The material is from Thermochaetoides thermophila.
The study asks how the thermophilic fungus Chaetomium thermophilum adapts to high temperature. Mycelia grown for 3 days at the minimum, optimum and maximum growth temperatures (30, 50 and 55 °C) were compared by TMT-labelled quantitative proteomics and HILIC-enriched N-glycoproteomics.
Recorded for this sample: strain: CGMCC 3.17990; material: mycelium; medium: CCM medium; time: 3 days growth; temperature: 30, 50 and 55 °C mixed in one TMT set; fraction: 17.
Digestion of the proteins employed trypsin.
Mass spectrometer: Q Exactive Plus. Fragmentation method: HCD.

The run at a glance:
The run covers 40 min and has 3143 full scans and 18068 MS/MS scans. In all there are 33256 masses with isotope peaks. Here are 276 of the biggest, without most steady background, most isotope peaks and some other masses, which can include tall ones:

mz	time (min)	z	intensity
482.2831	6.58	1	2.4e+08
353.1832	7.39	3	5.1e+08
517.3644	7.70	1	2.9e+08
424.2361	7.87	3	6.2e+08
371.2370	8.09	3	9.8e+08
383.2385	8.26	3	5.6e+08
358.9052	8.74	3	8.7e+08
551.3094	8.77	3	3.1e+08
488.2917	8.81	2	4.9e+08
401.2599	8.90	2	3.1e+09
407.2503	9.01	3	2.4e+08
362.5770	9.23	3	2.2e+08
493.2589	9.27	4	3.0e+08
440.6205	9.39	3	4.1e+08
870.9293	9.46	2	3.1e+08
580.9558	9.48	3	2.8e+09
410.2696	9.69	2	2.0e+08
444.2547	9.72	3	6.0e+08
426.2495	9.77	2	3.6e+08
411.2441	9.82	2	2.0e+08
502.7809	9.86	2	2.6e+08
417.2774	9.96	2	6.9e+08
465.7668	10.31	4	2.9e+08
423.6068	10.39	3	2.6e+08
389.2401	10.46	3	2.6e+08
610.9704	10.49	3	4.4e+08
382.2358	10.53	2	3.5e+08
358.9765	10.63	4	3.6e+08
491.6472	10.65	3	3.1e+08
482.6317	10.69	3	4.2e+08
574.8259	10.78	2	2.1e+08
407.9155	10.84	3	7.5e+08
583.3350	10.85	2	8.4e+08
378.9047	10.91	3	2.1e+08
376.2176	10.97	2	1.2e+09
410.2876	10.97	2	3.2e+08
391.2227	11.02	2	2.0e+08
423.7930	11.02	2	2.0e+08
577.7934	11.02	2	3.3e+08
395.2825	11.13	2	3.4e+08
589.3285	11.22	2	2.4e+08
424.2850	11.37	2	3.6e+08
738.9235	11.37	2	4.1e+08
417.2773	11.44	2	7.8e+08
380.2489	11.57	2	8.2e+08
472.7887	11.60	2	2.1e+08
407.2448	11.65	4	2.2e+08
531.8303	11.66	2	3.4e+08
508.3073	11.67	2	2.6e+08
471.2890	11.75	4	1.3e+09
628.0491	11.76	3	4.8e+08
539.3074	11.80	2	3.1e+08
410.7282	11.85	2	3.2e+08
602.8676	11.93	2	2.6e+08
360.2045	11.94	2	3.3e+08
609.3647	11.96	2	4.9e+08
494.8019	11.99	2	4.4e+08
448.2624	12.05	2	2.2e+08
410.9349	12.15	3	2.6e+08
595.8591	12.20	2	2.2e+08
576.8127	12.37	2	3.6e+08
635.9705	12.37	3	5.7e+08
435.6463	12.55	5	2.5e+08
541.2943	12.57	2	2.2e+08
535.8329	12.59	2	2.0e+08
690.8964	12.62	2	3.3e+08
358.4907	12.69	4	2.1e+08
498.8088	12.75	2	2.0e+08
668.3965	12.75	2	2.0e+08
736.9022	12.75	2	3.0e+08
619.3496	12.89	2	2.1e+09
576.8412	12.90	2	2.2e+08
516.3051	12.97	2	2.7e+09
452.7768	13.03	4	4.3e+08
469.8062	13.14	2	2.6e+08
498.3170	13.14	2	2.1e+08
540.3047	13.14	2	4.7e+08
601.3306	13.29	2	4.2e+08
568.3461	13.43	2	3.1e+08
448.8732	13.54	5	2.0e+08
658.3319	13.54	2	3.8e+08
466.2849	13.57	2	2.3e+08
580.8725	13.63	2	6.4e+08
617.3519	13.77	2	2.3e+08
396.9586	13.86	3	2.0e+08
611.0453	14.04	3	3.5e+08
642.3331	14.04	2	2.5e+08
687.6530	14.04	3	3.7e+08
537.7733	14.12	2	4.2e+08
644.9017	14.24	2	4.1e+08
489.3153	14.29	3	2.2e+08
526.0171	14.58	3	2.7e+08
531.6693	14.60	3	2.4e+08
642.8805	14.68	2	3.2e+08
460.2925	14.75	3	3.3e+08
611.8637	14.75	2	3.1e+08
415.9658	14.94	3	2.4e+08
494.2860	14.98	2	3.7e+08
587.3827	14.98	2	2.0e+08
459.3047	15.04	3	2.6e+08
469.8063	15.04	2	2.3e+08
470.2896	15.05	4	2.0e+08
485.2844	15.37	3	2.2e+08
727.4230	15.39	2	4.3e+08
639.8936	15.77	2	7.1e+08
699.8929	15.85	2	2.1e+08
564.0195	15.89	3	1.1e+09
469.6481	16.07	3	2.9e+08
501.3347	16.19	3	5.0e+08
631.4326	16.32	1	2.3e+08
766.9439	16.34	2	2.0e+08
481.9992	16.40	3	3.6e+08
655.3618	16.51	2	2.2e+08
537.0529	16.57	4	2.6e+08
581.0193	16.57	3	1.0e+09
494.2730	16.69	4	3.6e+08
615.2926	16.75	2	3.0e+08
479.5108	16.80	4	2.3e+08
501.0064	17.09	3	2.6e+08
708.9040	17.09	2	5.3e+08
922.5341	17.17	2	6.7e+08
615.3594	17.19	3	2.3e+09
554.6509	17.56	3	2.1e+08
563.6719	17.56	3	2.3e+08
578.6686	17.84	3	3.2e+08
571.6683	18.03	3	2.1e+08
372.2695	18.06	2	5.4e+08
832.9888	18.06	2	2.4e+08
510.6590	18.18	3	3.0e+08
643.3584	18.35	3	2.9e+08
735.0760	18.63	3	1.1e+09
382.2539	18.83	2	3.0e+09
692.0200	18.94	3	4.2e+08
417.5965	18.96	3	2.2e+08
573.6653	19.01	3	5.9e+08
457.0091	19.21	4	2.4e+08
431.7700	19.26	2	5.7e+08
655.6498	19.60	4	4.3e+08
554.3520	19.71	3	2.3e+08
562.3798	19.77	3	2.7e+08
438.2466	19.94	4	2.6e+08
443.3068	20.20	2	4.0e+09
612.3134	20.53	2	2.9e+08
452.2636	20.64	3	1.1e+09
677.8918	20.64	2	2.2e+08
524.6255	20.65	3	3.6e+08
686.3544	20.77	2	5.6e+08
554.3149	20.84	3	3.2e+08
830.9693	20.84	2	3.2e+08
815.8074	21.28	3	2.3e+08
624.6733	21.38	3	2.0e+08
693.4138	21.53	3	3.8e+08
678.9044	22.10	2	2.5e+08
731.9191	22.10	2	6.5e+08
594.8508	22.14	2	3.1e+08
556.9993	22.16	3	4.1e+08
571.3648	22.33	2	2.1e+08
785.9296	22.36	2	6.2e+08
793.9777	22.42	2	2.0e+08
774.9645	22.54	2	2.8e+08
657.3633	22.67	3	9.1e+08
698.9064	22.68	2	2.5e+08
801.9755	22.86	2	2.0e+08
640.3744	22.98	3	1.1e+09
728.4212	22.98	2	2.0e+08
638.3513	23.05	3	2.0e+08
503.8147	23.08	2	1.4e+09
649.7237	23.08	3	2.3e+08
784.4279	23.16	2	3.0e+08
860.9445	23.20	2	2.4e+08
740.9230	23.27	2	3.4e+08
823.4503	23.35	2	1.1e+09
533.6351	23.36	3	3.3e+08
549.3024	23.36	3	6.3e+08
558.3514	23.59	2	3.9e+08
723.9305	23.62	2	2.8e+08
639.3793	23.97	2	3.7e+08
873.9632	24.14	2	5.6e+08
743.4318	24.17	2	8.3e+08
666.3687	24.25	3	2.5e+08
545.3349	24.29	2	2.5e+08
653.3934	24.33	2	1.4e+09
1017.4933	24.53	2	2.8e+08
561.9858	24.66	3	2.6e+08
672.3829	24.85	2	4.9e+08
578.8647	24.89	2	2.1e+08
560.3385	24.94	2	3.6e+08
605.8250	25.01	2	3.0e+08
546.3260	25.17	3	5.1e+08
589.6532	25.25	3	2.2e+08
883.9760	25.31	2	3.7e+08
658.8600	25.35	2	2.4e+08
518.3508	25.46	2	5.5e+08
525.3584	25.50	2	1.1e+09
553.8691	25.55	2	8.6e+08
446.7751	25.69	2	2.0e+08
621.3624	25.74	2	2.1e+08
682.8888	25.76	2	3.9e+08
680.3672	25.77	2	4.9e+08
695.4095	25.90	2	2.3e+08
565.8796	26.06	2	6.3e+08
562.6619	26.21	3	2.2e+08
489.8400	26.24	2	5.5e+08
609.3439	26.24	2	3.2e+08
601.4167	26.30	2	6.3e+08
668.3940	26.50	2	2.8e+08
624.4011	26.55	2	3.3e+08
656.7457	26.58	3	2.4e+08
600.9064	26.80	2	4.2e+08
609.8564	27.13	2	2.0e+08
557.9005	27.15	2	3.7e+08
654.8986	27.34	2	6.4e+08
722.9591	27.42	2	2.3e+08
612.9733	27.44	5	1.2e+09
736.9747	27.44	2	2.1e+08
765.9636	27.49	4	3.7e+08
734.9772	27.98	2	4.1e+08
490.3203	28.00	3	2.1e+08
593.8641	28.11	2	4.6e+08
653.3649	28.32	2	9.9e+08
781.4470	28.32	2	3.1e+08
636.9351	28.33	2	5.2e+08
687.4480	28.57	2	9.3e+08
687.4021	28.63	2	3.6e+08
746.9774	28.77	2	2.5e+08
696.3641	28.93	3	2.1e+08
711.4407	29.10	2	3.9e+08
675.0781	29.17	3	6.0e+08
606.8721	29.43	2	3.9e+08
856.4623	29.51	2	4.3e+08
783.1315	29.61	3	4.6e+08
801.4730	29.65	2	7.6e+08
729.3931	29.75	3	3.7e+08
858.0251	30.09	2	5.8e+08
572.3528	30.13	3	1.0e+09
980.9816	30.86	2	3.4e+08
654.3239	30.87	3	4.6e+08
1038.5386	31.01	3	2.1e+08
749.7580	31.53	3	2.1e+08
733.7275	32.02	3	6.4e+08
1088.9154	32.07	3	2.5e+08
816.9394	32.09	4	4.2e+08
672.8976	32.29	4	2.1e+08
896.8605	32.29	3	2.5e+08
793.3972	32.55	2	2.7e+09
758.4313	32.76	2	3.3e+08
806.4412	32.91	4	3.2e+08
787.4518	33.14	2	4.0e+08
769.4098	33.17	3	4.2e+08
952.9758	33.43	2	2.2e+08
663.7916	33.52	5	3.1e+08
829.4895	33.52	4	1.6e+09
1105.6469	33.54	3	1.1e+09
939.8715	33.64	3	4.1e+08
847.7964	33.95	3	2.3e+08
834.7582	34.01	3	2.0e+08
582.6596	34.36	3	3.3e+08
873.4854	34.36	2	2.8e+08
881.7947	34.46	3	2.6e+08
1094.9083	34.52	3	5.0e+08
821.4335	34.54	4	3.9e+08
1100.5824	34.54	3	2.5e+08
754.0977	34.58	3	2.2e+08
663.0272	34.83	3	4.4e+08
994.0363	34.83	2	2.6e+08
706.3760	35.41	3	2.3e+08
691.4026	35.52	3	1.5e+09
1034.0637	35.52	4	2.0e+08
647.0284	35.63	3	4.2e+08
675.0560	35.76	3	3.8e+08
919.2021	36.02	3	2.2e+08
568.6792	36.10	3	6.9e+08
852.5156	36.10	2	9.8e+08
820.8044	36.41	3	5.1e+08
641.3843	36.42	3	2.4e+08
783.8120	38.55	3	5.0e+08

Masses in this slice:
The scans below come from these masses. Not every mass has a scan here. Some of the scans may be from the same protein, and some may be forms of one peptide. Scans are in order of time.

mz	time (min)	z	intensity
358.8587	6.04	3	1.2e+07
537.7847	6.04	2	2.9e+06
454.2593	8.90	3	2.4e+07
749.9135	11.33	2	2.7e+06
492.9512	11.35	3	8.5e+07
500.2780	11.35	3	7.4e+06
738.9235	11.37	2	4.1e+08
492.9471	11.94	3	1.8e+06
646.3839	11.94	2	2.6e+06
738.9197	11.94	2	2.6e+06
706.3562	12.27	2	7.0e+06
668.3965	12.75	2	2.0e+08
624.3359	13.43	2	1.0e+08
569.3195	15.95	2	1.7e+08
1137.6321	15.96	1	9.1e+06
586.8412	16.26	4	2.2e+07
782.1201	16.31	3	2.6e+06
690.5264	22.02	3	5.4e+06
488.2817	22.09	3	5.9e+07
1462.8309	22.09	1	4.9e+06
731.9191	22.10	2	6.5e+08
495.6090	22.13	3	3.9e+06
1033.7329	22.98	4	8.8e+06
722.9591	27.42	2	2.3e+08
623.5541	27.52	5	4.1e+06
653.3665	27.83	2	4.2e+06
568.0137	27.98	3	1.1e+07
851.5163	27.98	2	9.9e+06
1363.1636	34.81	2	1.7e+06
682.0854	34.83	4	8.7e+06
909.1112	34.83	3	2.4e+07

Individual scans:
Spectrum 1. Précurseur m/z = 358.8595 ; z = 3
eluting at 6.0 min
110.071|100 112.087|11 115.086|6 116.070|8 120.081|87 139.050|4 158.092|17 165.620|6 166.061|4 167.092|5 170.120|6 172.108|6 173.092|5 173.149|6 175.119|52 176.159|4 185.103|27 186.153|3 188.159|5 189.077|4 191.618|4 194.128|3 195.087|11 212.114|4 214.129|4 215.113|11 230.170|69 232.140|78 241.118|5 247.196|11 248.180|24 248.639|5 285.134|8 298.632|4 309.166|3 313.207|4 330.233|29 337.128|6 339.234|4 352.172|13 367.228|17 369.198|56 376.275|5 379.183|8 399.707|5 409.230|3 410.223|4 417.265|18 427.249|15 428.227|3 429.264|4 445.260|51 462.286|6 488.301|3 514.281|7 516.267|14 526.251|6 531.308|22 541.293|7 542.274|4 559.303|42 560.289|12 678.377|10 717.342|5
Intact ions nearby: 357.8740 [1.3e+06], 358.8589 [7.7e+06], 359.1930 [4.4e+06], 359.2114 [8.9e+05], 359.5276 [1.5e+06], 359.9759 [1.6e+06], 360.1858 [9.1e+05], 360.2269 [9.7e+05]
Peak annotations:
175.119 y1 +R
232.140 y2 +G
369.198 y3 +H
185.103 y3^2
516.267 y4 +F
717.342 y6 +SN
445.260 b2 +(+229.16)-QS
559.303 b3 +N
158.092 y1-NH3
214.129 y2-H2O
215.113 y2-NH3
352.172 y3-NH3
427.249 b2-H2O
541.293 b3-H2O
542.274 b3-NH3
330.233 a1
417.265 a2
531.308 a3
167.092 internal-HG-CO
195.087 internal-HG
285.134 internal-FH
110.071 imm(H)
112.087 imm(R-NH3)
120.081 imm(F)
230.170 intact tag
Sequence: (+229.16)-QSNFHGR
Posterior probability: 0.99
From: Mitochondrial outer membrane protein porin (CTHT_0063120, G0SEB1, Chaetomium thermophilum)

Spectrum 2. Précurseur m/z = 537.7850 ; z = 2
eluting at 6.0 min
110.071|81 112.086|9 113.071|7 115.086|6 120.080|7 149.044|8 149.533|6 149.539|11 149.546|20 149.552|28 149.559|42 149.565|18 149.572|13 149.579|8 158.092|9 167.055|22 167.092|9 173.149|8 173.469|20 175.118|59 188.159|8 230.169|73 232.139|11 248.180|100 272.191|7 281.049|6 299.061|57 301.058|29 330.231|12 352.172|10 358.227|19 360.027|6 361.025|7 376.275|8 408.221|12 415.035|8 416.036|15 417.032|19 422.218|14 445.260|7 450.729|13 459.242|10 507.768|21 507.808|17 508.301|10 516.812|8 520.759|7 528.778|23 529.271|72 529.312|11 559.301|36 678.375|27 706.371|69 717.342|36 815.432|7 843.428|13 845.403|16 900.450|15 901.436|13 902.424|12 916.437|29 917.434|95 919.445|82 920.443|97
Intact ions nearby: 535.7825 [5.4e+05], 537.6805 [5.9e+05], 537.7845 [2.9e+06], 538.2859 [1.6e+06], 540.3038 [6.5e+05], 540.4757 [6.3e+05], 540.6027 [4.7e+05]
Same neutral mass as scan 1, at another charge and at about the same time. The peaks in common include scan 1's b2, b3, y1, y2 and y6.
Peak annotations:
175.118 y1 +R
232.139 y2 +G
717.342 y6
358.227 b1 +(+229.16)-Q
445.260 b2 +S
559.301 b3 +N
706.371 b4 +F
843.428 b5 +H
422.218 b5^2
900.450 b6 +G
450.729 b6^2
158.092 y1-NH3
352.172 y3-NH3
330.231 a1
678.375 a4
815.432 a5
528.778 p-H2O^2
529.271 p-NH3^2
110.071 imm(H)
112.086 imm(R-NH3)
120.080 imm(F)
230.169 intact tag
Sequence: (+229.16)-QSNFHGR
Posterior probability: 0.99
From: Mitochondrial outer membrane protein porin (CTHT_0063120, G0SEB1, Chaetomium thermophilum)

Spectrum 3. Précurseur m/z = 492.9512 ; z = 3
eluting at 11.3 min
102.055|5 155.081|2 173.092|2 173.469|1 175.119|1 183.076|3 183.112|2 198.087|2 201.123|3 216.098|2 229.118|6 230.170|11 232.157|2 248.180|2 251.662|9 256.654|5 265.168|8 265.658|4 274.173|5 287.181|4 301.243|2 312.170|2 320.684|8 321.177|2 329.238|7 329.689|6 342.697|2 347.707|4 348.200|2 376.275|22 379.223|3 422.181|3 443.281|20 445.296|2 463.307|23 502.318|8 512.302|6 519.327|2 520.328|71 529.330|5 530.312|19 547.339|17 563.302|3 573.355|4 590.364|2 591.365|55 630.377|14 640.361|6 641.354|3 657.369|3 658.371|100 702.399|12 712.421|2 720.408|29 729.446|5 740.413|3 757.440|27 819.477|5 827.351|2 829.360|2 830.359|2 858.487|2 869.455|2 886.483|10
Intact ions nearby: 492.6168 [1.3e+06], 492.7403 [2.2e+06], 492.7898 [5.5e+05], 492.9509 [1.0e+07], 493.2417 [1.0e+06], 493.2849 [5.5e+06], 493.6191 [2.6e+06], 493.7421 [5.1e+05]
Peak annotations:
376.275 y1 +K(+229.16)
463.307 y2 +S
232.157 y2^2
520.328 y3 +G
591.365 y4 +A
720.408 y5 +E
819.477 y6 +V
329.238 b1 +(+229.16)-V
443.281 b2 +N
530.312 b3 +S
658.371 b4 +Q
757.440 b5 +V
886.483 b6 +E
445.296 y2-H2O
251.662 y3-H2O^2
573.355 y4-H2O
287.181 y4-H2O^2
702.399 y5-H2O
512.302 b3-H2O
640.361 b4-H2O
740.413 b5-NH3
869.455 b6-NH3
301.243 a1
502.318 a3
630.377 a4
729.446 a5
858.487 a6
198.087 internal-SQ-H2O
201.123 internal-VE-CO
216.098 internal-SQ
229.118 internal-VE
102.055 imm(E)
230.170 intact tag
Sequence: (+229.16)-VNSQVEAGSK(+229.16)
Posterior probability: 0.99
From: Mitochondrial outer membrane protein porin (CTHT_0063120, G0SEB1, Chaetomium thermophilum)

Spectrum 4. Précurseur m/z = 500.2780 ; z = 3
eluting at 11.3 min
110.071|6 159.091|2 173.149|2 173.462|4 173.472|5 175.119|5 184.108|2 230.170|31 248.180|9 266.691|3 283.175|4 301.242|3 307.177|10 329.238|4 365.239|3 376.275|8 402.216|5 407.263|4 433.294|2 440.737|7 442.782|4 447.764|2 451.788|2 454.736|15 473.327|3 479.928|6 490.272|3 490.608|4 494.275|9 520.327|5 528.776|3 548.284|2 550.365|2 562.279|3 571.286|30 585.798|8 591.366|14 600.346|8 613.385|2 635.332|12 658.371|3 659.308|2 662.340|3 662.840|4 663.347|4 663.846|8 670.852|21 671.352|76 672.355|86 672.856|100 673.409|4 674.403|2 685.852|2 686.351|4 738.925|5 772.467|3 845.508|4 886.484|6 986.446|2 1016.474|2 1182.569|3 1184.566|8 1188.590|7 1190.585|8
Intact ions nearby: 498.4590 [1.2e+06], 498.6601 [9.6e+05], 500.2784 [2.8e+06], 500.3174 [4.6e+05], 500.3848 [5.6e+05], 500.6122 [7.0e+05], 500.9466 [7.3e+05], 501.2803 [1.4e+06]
Peak annotations:
376.275 y1 +K(+229.16)
520.327 y3 +GS
591.366 y4 +A
528.776 y8^2
585.798 y9^2 +N
329.238 b1 +(+229.16)-V
658.371 b4 +NSQ
301.242 a1
494.275 p-H2O^3
230.170 intact tag
Sequence: (+229.16)-VNSQVEAGSK(+229.16) with a sodium ion in place of a proton (+21.982 Da) (unlocalised)
Posterior probability: 0.40
From: Mitochondrial outer membrane protein porin (CTHT_0063120, G0SEB1, Chaetomium thermophilum), if the peptide is right

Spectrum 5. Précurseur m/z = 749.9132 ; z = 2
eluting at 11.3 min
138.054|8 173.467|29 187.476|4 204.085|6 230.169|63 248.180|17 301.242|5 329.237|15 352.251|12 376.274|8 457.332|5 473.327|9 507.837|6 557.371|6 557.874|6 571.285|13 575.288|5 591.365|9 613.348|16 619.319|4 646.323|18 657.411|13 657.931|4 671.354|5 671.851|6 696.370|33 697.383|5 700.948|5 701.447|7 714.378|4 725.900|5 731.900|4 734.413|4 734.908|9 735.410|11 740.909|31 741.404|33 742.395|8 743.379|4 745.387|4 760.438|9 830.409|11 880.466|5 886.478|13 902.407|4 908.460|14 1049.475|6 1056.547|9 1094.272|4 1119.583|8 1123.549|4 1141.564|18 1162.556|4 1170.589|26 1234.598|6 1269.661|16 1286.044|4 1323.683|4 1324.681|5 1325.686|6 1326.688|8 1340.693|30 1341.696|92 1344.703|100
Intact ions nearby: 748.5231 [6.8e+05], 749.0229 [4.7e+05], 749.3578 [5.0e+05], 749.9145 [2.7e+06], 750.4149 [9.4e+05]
Relative to scan 3, the neutral mass is about 21.98 Da heavier. The peaks in common include scan 3's b1, y1 and y4. Shifted by that mass: that scan's b6 to 908.460, y5 to 742.395.
Peak annotations:
376.274 y1 +K(+229.16)
591.365 y4 +AGS
742.395 y5 +E(+21.98)
1056.547 y8 +SQV
1170.589 y9 +N
329.237 b1 +(+229.16)-V
908.460 b6
1123.549 b9 +AGS
301.242 a1
880.466 a6
740.909 p-H2O^2
741.404 p-NH3^2
230.169 intact tag
Sequence: (+229.16)-VNSQVEAGSK(+229.16) and a sodium ion in place of a proton (+21.982 Da), position not fixed by the fragments
Posterior probability: 0.55
From: Mitochondrial outer membrane protein porin (CTHT_0063120, G0SEB1, Chaetomium thermophilum), if the peptide is right

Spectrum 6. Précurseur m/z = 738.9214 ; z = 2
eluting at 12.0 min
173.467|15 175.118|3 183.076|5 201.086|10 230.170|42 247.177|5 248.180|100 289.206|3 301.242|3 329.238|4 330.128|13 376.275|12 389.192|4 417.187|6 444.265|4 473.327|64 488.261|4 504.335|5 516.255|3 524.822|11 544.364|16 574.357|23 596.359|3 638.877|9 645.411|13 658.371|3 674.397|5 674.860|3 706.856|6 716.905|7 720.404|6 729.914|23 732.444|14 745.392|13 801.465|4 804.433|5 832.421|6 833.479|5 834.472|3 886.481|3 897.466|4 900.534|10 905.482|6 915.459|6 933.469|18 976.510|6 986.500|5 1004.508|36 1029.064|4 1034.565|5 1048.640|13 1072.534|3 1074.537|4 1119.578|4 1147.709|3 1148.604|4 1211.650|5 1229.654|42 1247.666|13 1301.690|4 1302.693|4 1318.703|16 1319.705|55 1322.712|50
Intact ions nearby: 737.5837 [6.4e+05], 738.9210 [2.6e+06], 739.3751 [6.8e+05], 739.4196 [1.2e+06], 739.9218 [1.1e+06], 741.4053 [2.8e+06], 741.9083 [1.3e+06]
The same neutral mass as scan 3, at another charge. Shared peaks include that scan's b1, b4, b6, y1 and y5.
Peak annotations:
376.275 y1 +K(+229.16)
720.404 y5
1034.565 y8 +SQV
1148.604 y9 +N
329.238 b1 +(+229.16)-V
658.371 b4 +NSQ
886.481 b6 +VE
801.465 y6-H2O
301.242 a1
729.914 p-H2O^2
230.170 intact tag
Sequence: (+229.16)-VNSQVEAGSK(+229.16)
Posterior probability: 0.90
From: Mitochondrial outer membrane protein porin (CTHT_0063120, G0SEB1, Chaetomium thermophilum)

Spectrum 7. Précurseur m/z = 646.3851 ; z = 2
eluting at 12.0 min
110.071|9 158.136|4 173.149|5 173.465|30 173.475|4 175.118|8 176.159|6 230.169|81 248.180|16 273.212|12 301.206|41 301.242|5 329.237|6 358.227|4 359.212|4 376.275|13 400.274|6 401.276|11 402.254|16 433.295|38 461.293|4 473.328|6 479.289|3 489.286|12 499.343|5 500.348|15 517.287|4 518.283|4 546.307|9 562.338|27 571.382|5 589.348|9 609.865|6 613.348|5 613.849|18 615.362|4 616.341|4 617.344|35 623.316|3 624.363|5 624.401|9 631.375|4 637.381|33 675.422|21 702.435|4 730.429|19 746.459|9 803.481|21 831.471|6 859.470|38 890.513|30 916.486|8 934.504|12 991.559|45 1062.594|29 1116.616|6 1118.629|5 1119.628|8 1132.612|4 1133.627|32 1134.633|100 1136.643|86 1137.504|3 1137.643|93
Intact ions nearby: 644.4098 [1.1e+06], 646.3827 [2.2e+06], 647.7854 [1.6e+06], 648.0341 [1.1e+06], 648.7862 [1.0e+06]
Peak annotations:
376.275 y1 +K(+229.16)
433.295 y2 +G
562.338 y3 +E
675.422 y4 +I
746.459 y5 +A
803.481 y6 +G
890.513 y7 +S
991.559 y8 +T
301.206 b1 +(+229.16)-A
402.254 b2 +T
489.286 b3 +S
546.307 b4 +G
617.344 b5 +A
730.429 b6 +I
859.470 b7 +E
916.486 b8 +G
273.212 a1
461.293 a3
589.348 a5
702.435 a6
831.471 a7
637.381 p-H2O^2
230.169 intact tag
Sequence: (+229.16)-ATSGAIEGK(+229.16)
Posterior probability: 0.99
From: Mitochondrial outer membrane protein porin (CTHT_0063120, G0SEB1, Chaetomium thermophilum)

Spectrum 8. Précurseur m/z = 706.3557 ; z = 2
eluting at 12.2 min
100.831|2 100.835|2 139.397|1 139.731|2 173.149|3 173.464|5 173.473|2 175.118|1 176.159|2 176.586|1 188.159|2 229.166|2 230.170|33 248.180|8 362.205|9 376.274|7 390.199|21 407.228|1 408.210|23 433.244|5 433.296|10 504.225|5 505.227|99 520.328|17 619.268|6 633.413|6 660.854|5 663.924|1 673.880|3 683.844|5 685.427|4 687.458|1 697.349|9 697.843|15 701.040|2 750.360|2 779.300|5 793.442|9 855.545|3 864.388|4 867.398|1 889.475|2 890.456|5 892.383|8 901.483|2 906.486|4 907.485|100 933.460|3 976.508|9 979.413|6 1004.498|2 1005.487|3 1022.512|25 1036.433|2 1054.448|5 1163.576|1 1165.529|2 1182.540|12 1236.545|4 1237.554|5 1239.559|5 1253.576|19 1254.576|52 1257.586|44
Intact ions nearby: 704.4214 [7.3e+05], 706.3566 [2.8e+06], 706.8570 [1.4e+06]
Peak annotations:
376.274 y1 +K(+229.16)
433.296 y2 +G
520.328 y3 +S
633.413 y4 +L
793.442 y5 +C(+57.02)
907.485 y6 +N
1022.512 y7 +N(+0.98)
390.199 b1 +(+229.16)-C(+57.02)
505.227 b2 +N(+0.98)
619.268 b3 +N
779.300 b4 +C(+57.02)
892.383 b5 +L
979.413 b6 +S
1036.433 b7 +G
889.475 y6-H2O
890.456 y6-NH3
1004.498 y7-H2O
1005.487 y7-NH3
362.205 a1
864.388 a5
697.349 p-H2O^2
697.843 p-NH3^2
230.170 intact tag
Sequence: (+229.16)-C(+57.02)N(+0.98)NC(+57.02)LSGK(+229.16)
Posterior probability: 0.99
From: L-arabinitol 4-dehydrogenase (CTHT_0073860, G0SHY8, Chaetomium thermophilum)

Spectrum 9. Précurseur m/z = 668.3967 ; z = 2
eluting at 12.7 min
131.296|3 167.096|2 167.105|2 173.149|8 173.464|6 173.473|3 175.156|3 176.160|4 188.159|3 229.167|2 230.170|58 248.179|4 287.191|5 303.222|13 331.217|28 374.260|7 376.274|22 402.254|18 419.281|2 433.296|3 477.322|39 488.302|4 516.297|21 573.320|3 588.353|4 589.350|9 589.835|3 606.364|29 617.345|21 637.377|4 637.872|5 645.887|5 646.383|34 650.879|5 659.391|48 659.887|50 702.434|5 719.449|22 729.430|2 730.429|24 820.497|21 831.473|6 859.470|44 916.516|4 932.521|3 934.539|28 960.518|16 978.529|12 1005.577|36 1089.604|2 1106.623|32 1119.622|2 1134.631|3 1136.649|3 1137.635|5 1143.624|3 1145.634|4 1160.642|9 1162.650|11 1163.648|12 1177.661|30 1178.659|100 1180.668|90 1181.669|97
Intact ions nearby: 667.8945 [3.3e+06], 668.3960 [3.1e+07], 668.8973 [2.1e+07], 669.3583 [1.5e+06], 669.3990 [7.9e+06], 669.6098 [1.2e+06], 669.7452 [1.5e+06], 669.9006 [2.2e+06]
Peak annotations:
376.274 y1 +K(+229.16)
477.322 y2 +T
606.364 y3 +E
719.449 y4 +L
820.497 y5 +T
934.539 y6 +N
1005.577 y7 +A
331.217 b1 +(+229.16)-T
402.254 b2 +A
516.297 b3 +N
617.345 b4 +T
730.429 b5 +L
859.470 b6 +E
960.518 b7 +T
588.353 y3-H2O
303.222 a1
374.260 a2
488.302 a3
589.350 a4
702.434 a5
831.473 a6
932.521 a7
659.391 p-H2O^2
659.887 p-NH3^2
230.170 intact tag
Sequence: (+229.16)-TANTLETK(+229.16)
Posterior probability: 0.99
From: Mitochondrial outer membrane protein porin (CTHT_0063120, G0SEB1, Chaetomium thermophilum)

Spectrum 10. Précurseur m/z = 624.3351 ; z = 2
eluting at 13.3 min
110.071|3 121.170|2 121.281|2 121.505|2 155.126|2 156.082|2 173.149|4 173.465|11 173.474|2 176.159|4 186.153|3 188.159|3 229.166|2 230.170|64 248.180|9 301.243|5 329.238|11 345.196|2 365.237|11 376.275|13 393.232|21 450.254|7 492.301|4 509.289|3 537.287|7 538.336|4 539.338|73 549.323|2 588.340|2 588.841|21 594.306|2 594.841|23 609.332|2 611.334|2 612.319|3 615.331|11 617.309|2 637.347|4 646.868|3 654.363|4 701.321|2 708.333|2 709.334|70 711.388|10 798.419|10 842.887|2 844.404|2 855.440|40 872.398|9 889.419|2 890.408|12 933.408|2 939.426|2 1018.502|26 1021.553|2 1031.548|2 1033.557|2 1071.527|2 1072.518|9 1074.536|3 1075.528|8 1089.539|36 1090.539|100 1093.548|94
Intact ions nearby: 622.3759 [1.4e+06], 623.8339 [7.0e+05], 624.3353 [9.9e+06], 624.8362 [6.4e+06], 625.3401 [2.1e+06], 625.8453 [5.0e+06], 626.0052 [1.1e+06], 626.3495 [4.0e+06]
Peak annotations:
376.275 y1 +K(+229.16)
539.338 y2 +Y
654.363 y3 +D
711.388 y4 +G
798.419 y5 +S
855.440 y6 +G
393.232 b1 +(+229.16)-Y
450.254 b2 +G
537.287 b3 +S
594.306 b4 +G
709.334 b5 +D
872.398 b6 +Y
365.237 a1
509.289 a3
844.404 a6
615.331 p-H2O^2
230.170 intact tag
Sequence: (+229.16)-YGSGDYK(+229.16)
Posterior probability: 0.99
From: L-arabinitol 4-dehydrogenase (CTHT_0073860, G0SHY8, Chaetomium thermophilum)

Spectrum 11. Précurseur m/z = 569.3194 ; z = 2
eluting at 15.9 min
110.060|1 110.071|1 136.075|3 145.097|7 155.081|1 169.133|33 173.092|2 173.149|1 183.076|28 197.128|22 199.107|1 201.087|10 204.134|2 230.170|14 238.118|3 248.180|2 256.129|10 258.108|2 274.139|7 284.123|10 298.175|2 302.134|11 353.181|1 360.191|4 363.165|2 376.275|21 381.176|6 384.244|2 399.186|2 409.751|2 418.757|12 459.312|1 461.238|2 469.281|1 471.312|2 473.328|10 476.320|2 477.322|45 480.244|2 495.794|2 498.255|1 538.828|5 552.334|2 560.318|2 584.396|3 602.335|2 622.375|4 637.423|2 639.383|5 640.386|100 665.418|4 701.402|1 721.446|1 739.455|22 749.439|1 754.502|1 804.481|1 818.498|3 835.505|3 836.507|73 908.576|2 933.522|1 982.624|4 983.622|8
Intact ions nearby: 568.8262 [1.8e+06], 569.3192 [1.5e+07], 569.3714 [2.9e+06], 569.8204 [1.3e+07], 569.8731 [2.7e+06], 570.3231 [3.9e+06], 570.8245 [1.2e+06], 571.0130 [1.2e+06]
Peak annotations:
376.275 y1 +K(+229.16)
477.322 y2 +T
640.386 y3 +Y
739.455 y4 +V
836.507 y5 +P
418.757 y5^2
469.281 y6^2 +T
201.087 b2 +(+42.01)-SA
302.134 b3 +T
399.186 b4 +P
498.255 b5 +V
459.312 y2-H2O
622.375 y3-H2O
721.446 y4-H2O
818.498 y5-H2O
409.751 y5-H2O^2
495.794 y7-H2O^2
183.076 b2-H2O
284.123 b3-H2O
381.176 b4-H2O
480.244 b5-H2O
173.092 a2
274.139 a3
560.318 p-H2O^2
169.133 internal-PV-CO
197.128 internal-PV
199.107 internal-TP
298.175 internal-TPV
360.191 internal-PVY
461.238 internal-TPVY
136.075 imm(Y)
230.170 intact tag
Sequence: (+42.01)-SATPVYTK(+229.16)
Posterior probability: 0.99
From: Uncharacterized protein (CTHT_0059590, G0SET0, Chaetomium thermophilum)

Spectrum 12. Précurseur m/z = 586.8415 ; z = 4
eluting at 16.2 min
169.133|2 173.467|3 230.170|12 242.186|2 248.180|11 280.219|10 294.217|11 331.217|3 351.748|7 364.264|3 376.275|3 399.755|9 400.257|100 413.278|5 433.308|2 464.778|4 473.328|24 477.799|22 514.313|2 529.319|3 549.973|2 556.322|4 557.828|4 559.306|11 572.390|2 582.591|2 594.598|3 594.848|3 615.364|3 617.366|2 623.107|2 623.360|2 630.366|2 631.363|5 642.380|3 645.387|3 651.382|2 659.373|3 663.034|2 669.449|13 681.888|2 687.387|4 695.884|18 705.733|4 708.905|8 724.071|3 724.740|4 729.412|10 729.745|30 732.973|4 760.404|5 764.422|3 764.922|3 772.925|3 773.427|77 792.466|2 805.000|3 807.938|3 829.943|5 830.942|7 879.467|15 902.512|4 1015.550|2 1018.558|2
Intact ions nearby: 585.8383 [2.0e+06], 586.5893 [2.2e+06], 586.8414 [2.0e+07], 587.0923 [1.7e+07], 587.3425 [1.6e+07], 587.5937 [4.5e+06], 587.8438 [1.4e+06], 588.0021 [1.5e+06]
Peak annotations:
376.275 y1 +K(+229.16)
473.328 y2 +P
669.449 y4 +PV
413.278 y5^2 +R
477.799 y6^2 +E
659.373 y9^2 +SFE
708.905 y10^2 +V
773.427 y11^2 +E
830.942 y12^2 +N(+0.98)
879.467 y13^2 +P
294.217 b1^2 +(+229.16)-K(+229.16)
400.257 b3^2 +PN(+0.98)
464.778 b4^2 +E
514.313 b5^2 +V
557.828 b6^2 +S
631.363 b7^2 +F
695.884 b8^2 +E
760.404 b9^2 +E
559.306 b10^3 +R
764.422 y11-H2O^2
829.943 b10-NH3^2
582.591 p-NH3^4
230.170 intact tag
764.922 y11-H2O^2+i
Sequence: (+229.16)-K(+229.16)PN(+0.98)EVSFEERPVPK(+229.16)
Posterior probability: 0.99
From: L-arabinitol 4-dehydrogenase (CTHT_0073860, G0SHY8, Chaetomium thermophilum)

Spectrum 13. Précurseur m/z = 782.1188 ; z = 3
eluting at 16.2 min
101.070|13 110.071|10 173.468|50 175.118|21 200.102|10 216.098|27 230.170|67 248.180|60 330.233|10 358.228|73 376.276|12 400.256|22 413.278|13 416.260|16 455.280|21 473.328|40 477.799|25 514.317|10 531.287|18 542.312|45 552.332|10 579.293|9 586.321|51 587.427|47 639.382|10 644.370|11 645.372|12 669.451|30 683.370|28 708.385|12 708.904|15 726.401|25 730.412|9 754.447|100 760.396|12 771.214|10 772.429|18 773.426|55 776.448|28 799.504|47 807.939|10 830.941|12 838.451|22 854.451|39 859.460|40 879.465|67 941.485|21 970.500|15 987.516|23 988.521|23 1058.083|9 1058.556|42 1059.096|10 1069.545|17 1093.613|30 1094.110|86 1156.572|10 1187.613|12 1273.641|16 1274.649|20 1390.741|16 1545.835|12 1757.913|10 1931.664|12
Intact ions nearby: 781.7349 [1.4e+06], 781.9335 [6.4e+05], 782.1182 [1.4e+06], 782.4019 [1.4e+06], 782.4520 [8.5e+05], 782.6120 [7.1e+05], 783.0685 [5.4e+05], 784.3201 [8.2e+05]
The same neutral mass as scan 12, in a different charge state and at about the same time. Recurring here: scan 12's y2, y4, y5^2, y6^2, y10^2, y11^2, y12^2 and y13^2.
Peak annotations:
376.276 y1 +K(+229.16)
473.328 y2 +P
669.451 y4 +PV
413.278 y5^2 +R
477.799 y6^2 +E
542.312 y7^2 +E
708.904 y10^2 +VSF
1545.835 y11 +E
773.426 y11^2
830.941 y12^2 +N(+0.98)
1757.913 y13 +P
879.465 y13^2
587.427 b1 +(+229.16)-K(+229.16)
799.504 b3 +PN(+0.98)
400.256 b3^2
514.317 b5^2 +EV
1390.741 b8 +SFE
760.396 b9^2 +E
838.451 b10^2 +R
776.448 p-NH3^3
230.170 intact tag
Sequence: (+229.16)-K(+229.16)PN(+0.98)EVSFEERPVPK(+229.16)
Posterior probability: 0.99
From: L-arabinitol 4-dehydrogenase (CTHT_0073860, G0SHY8, Chaetomium thermophilum)

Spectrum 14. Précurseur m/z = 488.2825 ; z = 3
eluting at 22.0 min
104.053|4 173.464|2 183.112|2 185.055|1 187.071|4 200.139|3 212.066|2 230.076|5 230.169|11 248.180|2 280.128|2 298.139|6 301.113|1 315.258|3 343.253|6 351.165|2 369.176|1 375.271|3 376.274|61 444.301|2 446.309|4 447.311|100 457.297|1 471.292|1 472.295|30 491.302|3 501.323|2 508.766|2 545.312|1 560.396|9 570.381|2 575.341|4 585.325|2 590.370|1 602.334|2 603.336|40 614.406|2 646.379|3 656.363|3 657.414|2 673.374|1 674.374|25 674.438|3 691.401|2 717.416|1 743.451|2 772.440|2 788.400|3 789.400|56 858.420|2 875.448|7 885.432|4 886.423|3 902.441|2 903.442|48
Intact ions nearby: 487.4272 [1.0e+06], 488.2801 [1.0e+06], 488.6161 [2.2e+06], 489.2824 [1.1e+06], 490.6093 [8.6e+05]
Peak annotations:
376.274 y1 +K(+229.16)
447.311 y2 +A
560.396 y3 +L
674.438 y4 +N
343.253 b1 +(+229.16)-I
472.295 b2 +E
603.336 b3 +M
674.374 b4 +A
789.400 b5 +D
903.442 b6 +N
657.414 y4-NH3
772.440 y5-NH3
585.325 b3-H2O
656.363 b4-H2O
885.432 b6-H2O
886.423 b6-NH3
315.258 a1
444.301 a2
575.341 a3
646.379 a4
875.448 a6
187.071 internal-AD
230.076 internal-DN
301.113 internal-ADN
104.053 imm(M)
230.169 intact tag
Sequence: (+229.16)-IEMADNLAK(+229.16)
Posterior probability: 0.99
From: Mitochondrial outer membrane protein porin (CTHT_0063120, G0SEB1, Chaetomium thermophilum)

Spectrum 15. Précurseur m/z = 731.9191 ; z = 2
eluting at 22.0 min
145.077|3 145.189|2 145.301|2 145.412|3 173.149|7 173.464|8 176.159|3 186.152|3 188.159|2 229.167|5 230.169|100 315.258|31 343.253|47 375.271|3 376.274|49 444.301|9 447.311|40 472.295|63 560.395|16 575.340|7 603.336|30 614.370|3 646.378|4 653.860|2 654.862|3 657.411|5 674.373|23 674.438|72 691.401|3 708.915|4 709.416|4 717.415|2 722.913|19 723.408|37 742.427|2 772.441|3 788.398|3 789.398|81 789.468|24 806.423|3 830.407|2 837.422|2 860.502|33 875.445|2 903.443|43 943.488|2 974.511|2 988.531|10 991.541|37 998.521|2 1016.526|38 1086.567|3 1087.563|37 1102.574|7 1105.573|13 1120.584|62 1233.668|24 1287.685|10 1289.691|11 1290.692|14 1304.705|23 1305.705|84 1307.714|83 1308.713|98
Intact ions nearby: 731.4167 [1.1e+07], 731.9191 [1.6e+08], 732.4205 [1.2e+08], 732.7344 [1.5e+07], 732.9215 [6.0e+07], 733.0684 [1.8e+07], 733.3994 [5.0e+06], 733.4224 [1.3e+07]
Same neutral mass as scan 14, in a different charge state and at about the same time. Shared peaks include scan 14's b3, b4, b5, b6, y1, y2, y3 and y4.
Peak annotations:
376.274 y1 +K(+229.16)
447.311 y2 +A
560.395 y3 +L
674.438 y4 +N
789.468 y5 +D
860.502 y6 +A
991.541 y7 +M
1120.584 y8 +E
343.253 b1 +(+229.16)-I
472.295 b2 +E
603.336 b3 +M
674.373 b4 +A
789.398 b5 +D
903.443 b6 +N
1016.526 b7 +L
1087.563 b8 +A
657.411 y4-NH3
772.441 y5-NH3
974.511 y7-NH3
1102.574 y8-H2O
998.521 b7-H2O
315.258 a1
444.301 a2
575.340 a3
646.378 a4
875.445 a6
988.531 a7
722.913 p-H2O^2
723.408 p-NH3^2
230.169 intact tag
Sequence: (+229.16)-IEMADNLAK(+229.16)
Posterior probability: 0.99
From: Mitochondrial outer membrane protein porin (CTHT_0063120, G0SEB1, Chaetomium thermophilum)

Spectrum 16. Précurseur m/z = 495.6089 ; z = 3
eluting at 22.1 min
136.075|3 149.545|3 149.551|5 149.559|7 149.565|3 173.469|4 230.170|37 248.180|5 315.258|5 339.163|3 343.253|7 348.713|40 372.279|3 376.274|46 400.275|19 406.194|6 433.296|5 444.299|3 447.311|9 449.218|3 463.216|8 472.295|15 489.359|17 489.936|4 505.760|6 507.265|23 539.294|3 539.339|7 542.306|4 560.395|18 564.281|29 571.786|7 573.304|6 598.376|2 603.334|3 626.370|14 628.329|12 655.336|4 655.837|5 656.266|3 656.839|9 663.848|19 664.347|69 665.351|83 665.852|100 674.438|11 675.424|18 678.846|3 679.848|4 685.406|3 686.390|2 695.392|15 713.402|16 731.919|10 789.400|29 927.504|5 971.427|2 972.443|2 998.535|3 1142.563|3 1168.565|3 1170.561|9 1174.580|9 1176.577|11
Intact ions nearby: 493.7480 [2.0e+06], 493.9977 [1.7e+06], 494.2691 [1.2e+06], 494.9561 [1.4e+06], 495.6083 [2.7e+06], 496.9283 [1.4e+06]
Relative to scan 14, the neutral mass is about 21.98 Da heavier. The peaks in common include scan 14's b1, b2, b3, y1, y2, y3 and y4.
Peak annotations:
376.274 y1 +K(+229.16)
447.311 y2 +A
560.395 y3 +L
674.438 y4 +N
507.265 y7^2 +MAD(+21.98)
1142.563 y8 +E
571.786 y8^2
343.253 b1 +(+229.16)-I
472.295 b2 +E
603.334 b3 +M
315.258 a1
444.299 a2
489.936 p-NH3^3
230.170 intact tag
Sequence: (+229.16)-IEMADNLAK(+229.16), carrying a sodium ion in place of a proton (+21.982 Da) at an undetermined site
Posterior probability: 0.90
From: Mitochondrial outer membrane protein porin (CTHT_0063120, G0SEB1, Chaetomium thermophilum)

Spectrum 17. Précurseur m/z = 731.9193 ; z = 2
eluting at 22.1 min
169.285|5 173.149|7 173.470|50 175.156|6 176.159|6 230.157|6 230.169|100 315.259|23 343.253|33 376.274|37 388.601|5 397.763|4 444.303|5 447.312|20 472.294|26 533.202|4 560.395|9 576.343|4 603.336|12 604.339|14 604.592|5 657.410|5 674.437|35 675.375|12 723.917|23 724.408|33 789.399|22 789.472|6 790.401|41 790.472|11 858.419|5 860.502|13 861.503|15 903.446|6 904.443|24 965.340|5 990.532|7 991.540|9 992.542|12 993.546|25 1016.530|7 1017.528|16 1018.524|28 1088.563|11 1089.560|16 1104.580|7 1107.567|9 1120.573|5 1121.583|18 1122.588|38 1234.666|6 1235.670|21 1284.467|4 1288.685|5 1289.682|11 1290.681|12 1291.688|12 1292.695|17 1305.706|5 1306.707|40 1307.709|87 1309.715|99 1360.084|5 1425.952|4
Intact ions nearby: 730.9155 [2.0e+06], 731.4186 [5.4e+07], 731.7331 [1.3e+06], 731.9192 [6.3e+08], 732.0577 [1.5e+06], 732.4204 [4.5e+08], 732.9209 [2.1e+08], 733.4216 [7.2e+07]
The same precursor as scan 15 and at about the same time. Shared peaks include scan 15's y1, y2, y3, y4, y5, y6, y7 and y8.
Peak annotations:
376.274 y1 +K(+229.16)
447.312 y2 +A
560.395 y3 +L
674.437 y4 +N
789.472 y5 +D
860.502 y6 +A
991.540 y7 +M
1120.573 y8 +E
343.253 b1 +(+229.16)-I
472.294 b2 +E
603.336 b3 +M
789.399 b5 +AD
903.446 b6 +N
1016.530 b7 +L
657.410 y4-NH3
315.259 a1
444.303 a2
230.169 intact tag
Sequence: (+229.16)-IEMADNLAK(+229.16)
Posterior probability: 0.99
From: Mitochondrial outer membrane protein porin (CTHT_0063120, G0SEB1, Chaetomium thermophilum)

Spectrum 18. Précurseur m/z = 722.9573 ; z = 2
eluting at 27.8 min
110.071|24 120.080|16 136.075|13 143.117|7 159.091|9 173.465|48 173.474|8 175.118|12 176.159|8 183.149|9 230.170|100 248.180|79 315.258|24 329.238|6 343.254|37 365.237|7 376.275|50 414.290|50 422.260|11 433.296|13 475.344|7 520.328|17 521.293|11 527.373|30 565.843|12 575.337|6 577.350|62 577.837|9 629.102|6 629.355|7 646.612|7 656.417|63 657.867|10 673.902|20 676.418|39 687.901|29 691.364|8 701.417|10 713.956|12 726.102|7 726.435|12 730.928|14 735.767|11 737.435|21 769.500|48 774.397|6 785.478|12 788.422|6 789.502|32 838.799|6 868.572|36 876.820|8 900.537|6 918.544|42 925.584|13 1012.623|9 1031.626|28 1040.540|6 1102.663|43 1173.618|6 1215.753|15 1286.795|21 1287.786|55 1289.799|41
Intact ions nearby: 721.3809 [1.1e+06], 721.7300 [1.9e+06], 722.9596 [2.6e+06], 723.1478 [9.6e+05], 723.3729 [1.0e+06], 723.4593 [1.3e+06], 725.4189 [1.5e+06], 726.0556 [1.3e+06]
Peak annotations:
376.275 y1 +K(+229.16)
433.296 y2 +G
520.328 y3 +S
577.350 y4 +G
676.418 y5 +V
789.502 y6 +L
918.544 y7 +E
1031.626 y8 +I
1102.663 y9 +A
343.254 b1 +(+229.16)-L
414.290 b2 +A
527.373 b3 +I
656.417 b4 +E
769.500 b5 +L
868.572 b6 +V
925.584 b7 +G
1012.623 b8 +S
900.537 y7-H2O
315.258 a1
713.956 p-H2O^2
230.170 intact tag
Sequence: (+229.16)-LAIELVGSGK(+229.16)
Posterior probability: 0.99
From: L-arabinitol 4-dehydrogenase (CTHT_0073860, G0SHY8, Chaetomium thermophilum)

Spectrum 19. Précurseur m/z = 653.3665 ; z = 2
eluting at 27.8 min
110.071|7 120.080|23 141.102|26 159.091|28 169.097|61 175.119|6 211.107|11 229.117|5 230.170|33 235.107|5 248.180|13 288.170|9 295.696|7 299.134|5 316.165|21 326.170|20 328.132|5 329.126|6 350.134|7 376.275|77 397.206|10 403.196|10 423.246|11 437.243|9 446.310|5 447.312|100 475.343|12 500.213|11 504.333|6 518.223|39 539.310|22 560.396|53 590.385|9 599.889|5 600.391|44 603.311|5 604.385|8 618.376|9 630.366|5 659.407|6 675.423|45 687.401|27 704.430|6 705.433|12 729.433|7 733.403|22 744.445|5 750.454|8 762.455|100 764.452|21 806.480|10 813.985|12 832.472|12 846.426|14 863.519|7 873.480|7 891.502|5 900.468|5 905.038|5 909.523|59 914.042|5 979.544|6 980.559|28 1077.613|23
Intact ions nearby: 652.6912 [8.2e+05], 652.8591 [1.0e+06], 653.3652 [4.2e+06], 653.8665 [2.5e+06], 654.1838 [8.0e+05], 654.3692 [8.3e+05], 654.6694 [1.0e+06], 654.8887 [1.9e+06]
Peak annotations:
376.275 y1 +K(+229.16)
447.312 y2 +A
560.396 y3 +I
675.423 y4 +D
762.455 y5 +S
909.523 y6 +F
980.559 y7 +A
1077.613 y8 +P
539.310 y8^2
229.117 b2 +(+42.01)-SV
326.170 b3 +P
397.206 b4 +A
744.445 y5-H2O
211.107 b2-H2O
141.102 internal-PA-CO
169.097 internal-PA
235.107 internal-FS
316.165 internal-PAF
350.134 internal-FSD
403.196 internal-PAFS
518.223 internal-PAFSD
120.080 imm(F)
230.170 intact tag
Sequence: (+42.01)-SVPAFSDIAK(+229.16)
Posterior probability: 0.99
From: Mitochondrial outer membrane protein porin (CTHT_0063120, G0SEB1, Chaetomium thermophilum)

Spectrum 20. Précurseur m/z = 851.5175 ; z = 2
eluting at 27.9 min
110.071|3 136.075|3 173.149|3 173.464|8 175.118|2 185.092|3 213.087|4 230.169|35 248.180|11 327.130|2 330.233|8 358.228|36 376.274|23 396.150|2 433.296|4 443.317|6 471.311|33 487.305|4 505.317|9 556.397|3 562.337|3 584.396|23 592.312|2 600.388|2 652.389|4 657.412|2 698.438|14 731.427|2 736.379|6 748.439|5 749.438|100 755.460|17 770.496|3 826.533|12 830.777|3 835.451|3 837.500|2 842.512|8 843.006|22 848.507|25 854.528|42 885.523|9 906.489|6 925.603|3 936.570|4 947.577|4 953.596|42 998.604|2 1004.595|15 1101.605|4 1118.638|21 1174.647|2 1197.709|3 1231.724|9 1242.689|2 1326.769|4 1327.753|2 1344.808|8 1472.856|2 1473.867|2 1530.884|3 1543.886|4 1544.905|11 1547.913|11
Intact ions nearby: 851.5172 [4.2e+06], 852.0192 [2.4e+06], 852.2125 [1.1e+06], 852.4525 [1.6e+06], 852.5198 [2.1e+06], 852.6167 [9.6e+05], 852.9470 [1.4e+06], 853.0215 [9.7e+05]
Peak annotations:
376.274 y1 +K(+229.16)
505.317 y2 +E
652.389 y3 +F
749.438 y4 +P
848.507 y5 +V
947.577 y6 +V
1004.595 y7 +G
1118.638 y8 +N
1231.724 y9 +I
1344.808 y10 +L
358.228 b1 +(+229.16)-Q
471.311 b2 +L
584.396 b3 +I
698.438 b4 +N
755.460 b5 +G
854.528 b6 +V
953.596 b7 +V
1197.709 b9 +PF
1326.769 b10 +E
487.305 y2-H2O
731.427 y4-H2O
1101.605 y8-NH3
837.500 b6-NH3
936.570 b7-NH3
330.233 a1
443.317 a2
556.397 a3
826.533 a6
925.603 a7
842.512 p-H2O^2
843.006 p-NH3^2
230.169 intact tag
Sequence: (+229.16)-QLINGVVPFEK(+229.16)
Posterior probability: 0.99
From: L-arabinitol 4-dehydrogenase (CTHT_0073860, G0SHY8, Chaetomium thermophilum)

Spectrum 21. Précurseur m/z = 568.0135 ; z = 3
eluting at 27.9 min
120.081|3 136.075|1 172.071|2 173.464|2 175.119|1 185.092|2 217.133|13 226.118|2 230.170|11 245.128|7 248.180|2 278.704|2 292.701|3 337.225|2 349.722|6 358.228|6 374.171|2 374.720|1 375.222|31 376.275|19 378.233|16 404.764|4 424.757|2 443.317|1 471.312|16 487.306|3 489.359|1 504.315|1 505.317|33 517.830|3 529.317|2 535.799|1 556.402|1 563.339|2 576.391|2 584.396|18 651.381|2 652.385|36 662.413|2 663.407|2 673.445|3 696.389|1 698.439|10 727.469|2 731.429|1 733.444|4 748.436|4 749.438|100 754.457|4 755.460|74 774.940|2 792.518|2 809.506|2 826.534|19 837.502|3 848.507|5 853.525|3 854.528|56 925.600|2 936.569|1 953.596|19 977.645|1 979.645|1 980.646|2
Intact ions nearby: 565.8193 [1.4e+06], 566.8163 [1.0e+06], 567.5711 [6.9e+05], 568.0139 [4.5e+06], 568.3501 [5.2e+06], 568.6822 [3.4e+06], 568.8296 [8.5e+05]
Same neutral mass as scan 20, in a different charge state and at about the same time. Recurring here: scan 20's b5, b6, b7, y1, y2, y3, y4 and y5.
Peak annotations:
376.275 y1 +K(+229.16)
505.317 y2 +E
652.385 y3 +F
749.438 y4 +P
375.222 y4^2
848.507 y5 +V
424.757 y5^2
358.228 b1 +(+229.16)-Q
471.312 b2 +L
584.396 b3 +I
698.439 b4 +N
755.460 b5 +G
854.528 b6 +V
953.596 b7 +V
487.306 y2-H2O
731.429 y4-H2O
837.502 b6-NH3
936.569 b7-NH3
443.317 a2
556.402 a3
727.469 a5
826.534 a6
925.600 a7
172.071 internal-NG
217.133 internal-PF-CO
245.128 internal-PF
374.171 internal-PFE
120.081 imm(F)
230.170 intact tag
Sequence: (+229.16)-QLINGVVPFEK(+229.16)
Posterior probability: 0.99
From: L-arabinitol 4-dehydrogenase (CTHT_0073860, G0SHY8, Chaetomium thermophilum)

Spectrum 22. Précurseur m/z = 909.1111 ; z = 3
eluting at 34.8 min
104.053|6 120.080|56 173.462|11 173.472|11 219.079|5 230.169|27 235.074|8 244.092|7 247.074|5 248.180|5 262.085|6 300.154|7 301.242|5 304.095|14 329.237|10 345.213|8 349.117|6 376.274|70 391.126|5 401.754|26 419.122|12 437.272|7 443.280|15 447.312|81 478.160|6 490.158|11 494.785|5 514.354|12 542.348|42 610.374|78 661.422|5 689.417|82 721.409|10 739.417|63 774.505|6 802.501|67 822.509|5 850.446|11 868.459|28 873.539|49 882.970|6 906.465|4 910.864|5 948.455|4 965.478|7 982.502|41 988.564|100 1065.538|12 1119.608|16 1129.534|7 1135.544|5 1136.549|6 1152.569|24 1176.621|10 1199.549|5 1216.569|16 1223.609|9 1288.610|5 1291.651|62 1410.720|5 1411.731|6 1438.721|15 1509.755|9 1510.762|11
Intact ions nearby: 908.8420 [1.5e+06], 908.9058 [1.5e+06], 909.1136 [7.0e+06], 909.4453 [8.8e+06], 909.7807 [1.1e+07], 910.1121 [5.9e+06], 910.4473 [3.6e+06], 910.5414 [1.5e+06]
Peak annotations:
376.274 y1 +K(+229.16)
447.312 y2 +A
610.374 y3 +Y
739.417 y4 +E
868.459 y5 +E
982.502 y6 +N
1129.534 y7 +M(+15.99)
1216.569 y8 +S
329.237 b1 +(+229.16)-V
443.280 b2 +N
542.348 b3 +V
689.417 b4 +F
802.501 b5 +L
873.539 b6 +A
988.564 b7 +D
1119.608 b8 +M
1176.621 b9 +G
1291.651 b10 +D
1438.721 b11 +F
1509.755 b12 +A
721.409 y4-H2O
850.446 y5-H2O
965.478 y6-NH3
1065.538 y7-CH4SO
1152.569 y8-CH4SO
1199.549 y8-NH3
1223.609 y9-CH4SO
301.242 a1
514.354 a3
661.422 a4
774.505 a5
1410.720 a11
219.079 internal-DM-CO
235.074 internal-SM(+15.99)
244.092 internal-NE
247.074 internal-DM
262.085 internal-M(+15.99)N
300.154 internal-LAD
304.095 internal-DMG
349.117 internal-SM(+15.99)N
391.126 internal-M(+15.99)NE
419.122 internal-DMGD
478.160 internal-SM(+15.99)NE
104.053 imm(M)
120.080 imm(F)
230.169 intact tag
1411.731 a11+i
1510.762 b12+i
Sequence: (+229.16)-VNVFLADMGDFASM(+15.99)NEEYAK(+229.16)
Posterior probability: 0.99
From: Uncharacterized protein (CTHT_0059590, G0SET0, Chaetomium thermophilum)

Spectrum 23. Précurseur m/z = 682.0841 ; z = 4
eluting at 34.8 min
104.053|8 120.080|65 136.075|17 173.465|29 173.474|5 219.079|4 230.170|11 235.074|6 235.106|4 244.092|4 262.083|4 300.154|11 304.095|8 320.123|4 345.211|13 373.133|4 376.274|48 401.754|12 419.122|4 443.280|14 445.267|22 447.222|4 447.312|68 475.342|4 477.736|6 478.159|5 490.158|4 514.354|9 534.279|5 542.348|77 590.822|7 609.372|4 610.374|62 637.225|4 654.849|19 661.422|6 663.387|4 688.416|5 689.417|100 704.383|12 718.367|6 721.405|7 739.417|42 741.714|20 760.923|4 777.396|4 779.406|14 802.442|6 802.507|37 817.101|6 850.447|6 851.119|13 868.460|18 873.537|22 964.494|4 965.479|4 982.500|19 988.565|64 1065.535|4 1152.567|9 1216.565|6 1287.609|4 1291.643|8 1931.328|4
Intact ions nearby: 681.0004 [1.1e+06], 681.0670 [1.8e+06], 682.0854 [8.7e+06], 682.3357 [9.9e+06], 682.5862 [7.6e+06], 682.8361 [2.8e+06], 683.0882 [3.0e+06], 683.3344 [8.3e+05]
Same neutral mass as scan 22, at another charge and at about the same time. Recurring here: scan 22's b10, y1, y2, y3, y4, y5, y6 and y8.
Peak annotations:
376.274 y1 +K(+229.16)
447.312 y2 +A
610.374 y3 +Y
739.417 y4 +E
868.460 y5 +E
982.500 y6 +N
1216.565 y8 +SM(+15.99)
1287.609 y9 +A
443.280 b2 +(+229.16)-VN
542.348 b3 +V
689.417 b4 +F
802.507 b5 +L
873.537 b6 +A
988.565 b7 +D
1291.643 b10 +MGD
721.405 y4-H2O
850.447 y5-H2O
964.494 y6-H2O
965.479 y6-NH3
1065.535 y7-CH4SO
1152.567 y8-CH4SO
514.354 a3
661.422 a4
235.074 internal-SM(+15.99)
235.106 internal-YA
244.092 internal-NE
262.083 internal-M(+15.99)N
300.154 internal-LAD
304.095 internal-DMG
320.123 internal-GDF
373.133 internal-NEE
419.122 internal-DMGD
447.222 internal-FLAD
478.159 internal-SM(+15.99)NE
104.053 imm(M)
120.080 imm(F)
136.075 imm(Y)
230.170 intact tag
Sequence: (+229.16)-VNVFLADMGDFASM(+15.99)NEEYAK(+229.16)
Posterior probability: 0.98
From: Uncharacterized protein (CTHT_0059590, G0SET0, Chaetomium thermophilum)

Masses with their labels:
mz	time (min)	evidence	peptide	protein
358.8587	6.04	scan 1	(+229.16)-QSNFHGR	Mitochondrial outer membrane protein porin (G0SEB1)
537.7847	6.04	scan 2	(+229.16)-QSNFHGR	Mitochondrial outer membrane protein porin (G0SEB1)
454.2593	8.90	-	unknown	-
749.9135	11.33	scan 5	(+229.16)-VNSQVEAGSK(+229.16) with a sodium ion in place of a proton (+21.982 Da) (unlocalised) (uncertain)	Mitochondrial outer membrane protein porin (G0SEB1), if the peptide is right
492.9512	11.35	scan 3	(+229.16)-VNSQVEAGSK(+229.16)	Mitochondrial outer membrane protein porin (G0SEB1)
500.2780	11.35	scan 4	(+229.16)-VNSQVEAGSK(+229.16) and a sodium ion in place of a proton (+21.982 Da), position not fixed by the fragments (only a guess)	Mitochondrial outer membrane protein porin (G0SEB1), if the peptide is right
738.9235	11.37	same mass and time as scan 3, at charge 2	(+229.16)-VNSQVEAGSK(+229.16)	Mitochondrial outer membrane protein porin (G0SEB1)
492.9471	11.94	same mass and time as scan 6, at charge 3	(+229.16)-VNSQVEAGSK(+229.16)	Mitochondrial outer membrane protein porin (G0SEB1)
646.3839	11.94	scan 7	(+229.16)-ATSGAIEGK(+229.16)	Mitochondrial outer membrane protein porin (G0SEB1)
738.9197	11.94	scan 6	(+229.16)-VNSQVEAGSK(+229.16)	Mitochondrial outer membrane protein porin (G0SEB1)
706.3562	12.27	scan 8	(+229.16)-C(+57.02)N(+0.98)NC(+57.02)LSGK(+229.16)	L-arabinitol 4-dehydrogenase (G0SHY8)
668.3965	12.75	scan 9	(+229.16)-TANTLETK(+229.16)	Mitochondrial outer membrane protein porin (G0SEB1)
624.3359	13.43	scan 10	(+229.16)-YGSGDYK(+229.16)	L-arabinitol 4-dehydrogenase (G0SHY8)
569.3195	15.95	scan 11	(+42.01)-SATPVYTK(+229.16)	Uncharacterized protein (G0SET0)
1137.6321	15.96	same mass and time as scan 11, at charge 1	(+42.01)-SATPVYTK(+229.16)	Uncharacterized protein (G0SET0)
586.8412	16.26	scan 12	(+229.16)-K(+229.16)PN(+0.98)EVSFEERPVPK(+229.16)	L-arabinitol 4-dehydrogenase (G0SHY8)
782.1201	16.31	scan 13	(+229.16)-K(+229.16)PN(+0.98)EVSFEERPVPK(+229.16)	L-arabinitol 4-dehydrogenase (G0SHY8)
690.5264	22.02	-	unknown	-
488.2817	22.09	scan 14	(+229.16)-IEMADNLAK(+229.16)	Mitochondrial outer membrane protein porin (G0SEB1)
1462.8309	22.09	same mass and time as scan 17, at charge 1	(+229.16)-IEMADNLAK(+229.16)	Mitochondrial outer membrane protein porin (G0SEB1)
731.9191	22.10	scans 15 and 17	(+229.16)-IEMADNLAK(+229.16)	Mitochondrial outer membrane protein porin (G0SEB1)
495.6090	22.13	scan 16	(+229.16)-IEMADNLAK(+229.16) and a sodium ion in place of a proton (+21.982 Da), position not fixed by the fragments	Mitochondrial outer membrane protein porin (G0SEB1)
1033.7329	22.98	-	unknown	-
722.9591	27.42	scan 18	(+229.16)-LAIELVGSGK(+229.16)	L-arabinitol 4-dehydrogenase (G0SHY8)
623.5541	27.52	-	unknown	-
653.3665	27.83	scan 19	(+42.01)-SVPAFSDIAK(+229.16)	Mitochondrial outer membrane protein porin (G0SEB1)
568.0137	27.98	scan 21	(+229.16)-QLINGVVPFEK(+229.16)	L-arabinitol 4-dehydrogenase (G0SHY8)
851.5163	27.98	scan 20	(+229.16)-QLINGVVPFEK(+229.16)	L-arabinitol 4-dehydrogenase (G0SHY8)
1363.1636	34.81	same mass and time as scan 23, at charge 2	(+229.16)-VNVFLADMGDFASM(+15.99)NEEYAK(+229.16)	Uncharacterized protein (G0SET0)
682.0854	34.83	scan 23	(+229.16)-VNVFLADMGDFASM(+15.99)NEEYAK(+229.16)	Uncharacterized protein (G0SET0)
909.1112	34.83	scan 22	(+229.16)-VNVFLADMGDFASM(+15.99)NEEYAK(+229.16)	Uncharacterized protein (G0SET0)

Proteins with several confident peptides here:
- Scans 1, 2, 3, 6, 7, 9, 14, 15, 16, 17 and 19: 6 peptides of Mitochondrial outer membrane protein porin (CTHT_0063120, G0SEB1, Chaetomium thermophilum). These scans cover residues 2-11, 52-60, 76-92, 119-125 and 197-206 of its 283 residues. Scans 4 and 5 may belong here too.
- Scans 8, 10, 12, 13, 18, 20 and 21: 5 peptides of L-arabinitol 4-dehydrogenase (CTHT_0073860, G0SHY8, Chaetomium thermophilum). These scans cover residues 14-27, 102-109, 301-317 and 322-332 of its 383 residues.
- Scans 11, 22 and 23: 2 peptides of Uncharacterized protein (CTHT_0059590, G0SET0, Chaetomium thermophilum). These scans cover residues 2-9 and 75-94 of its 264 residues.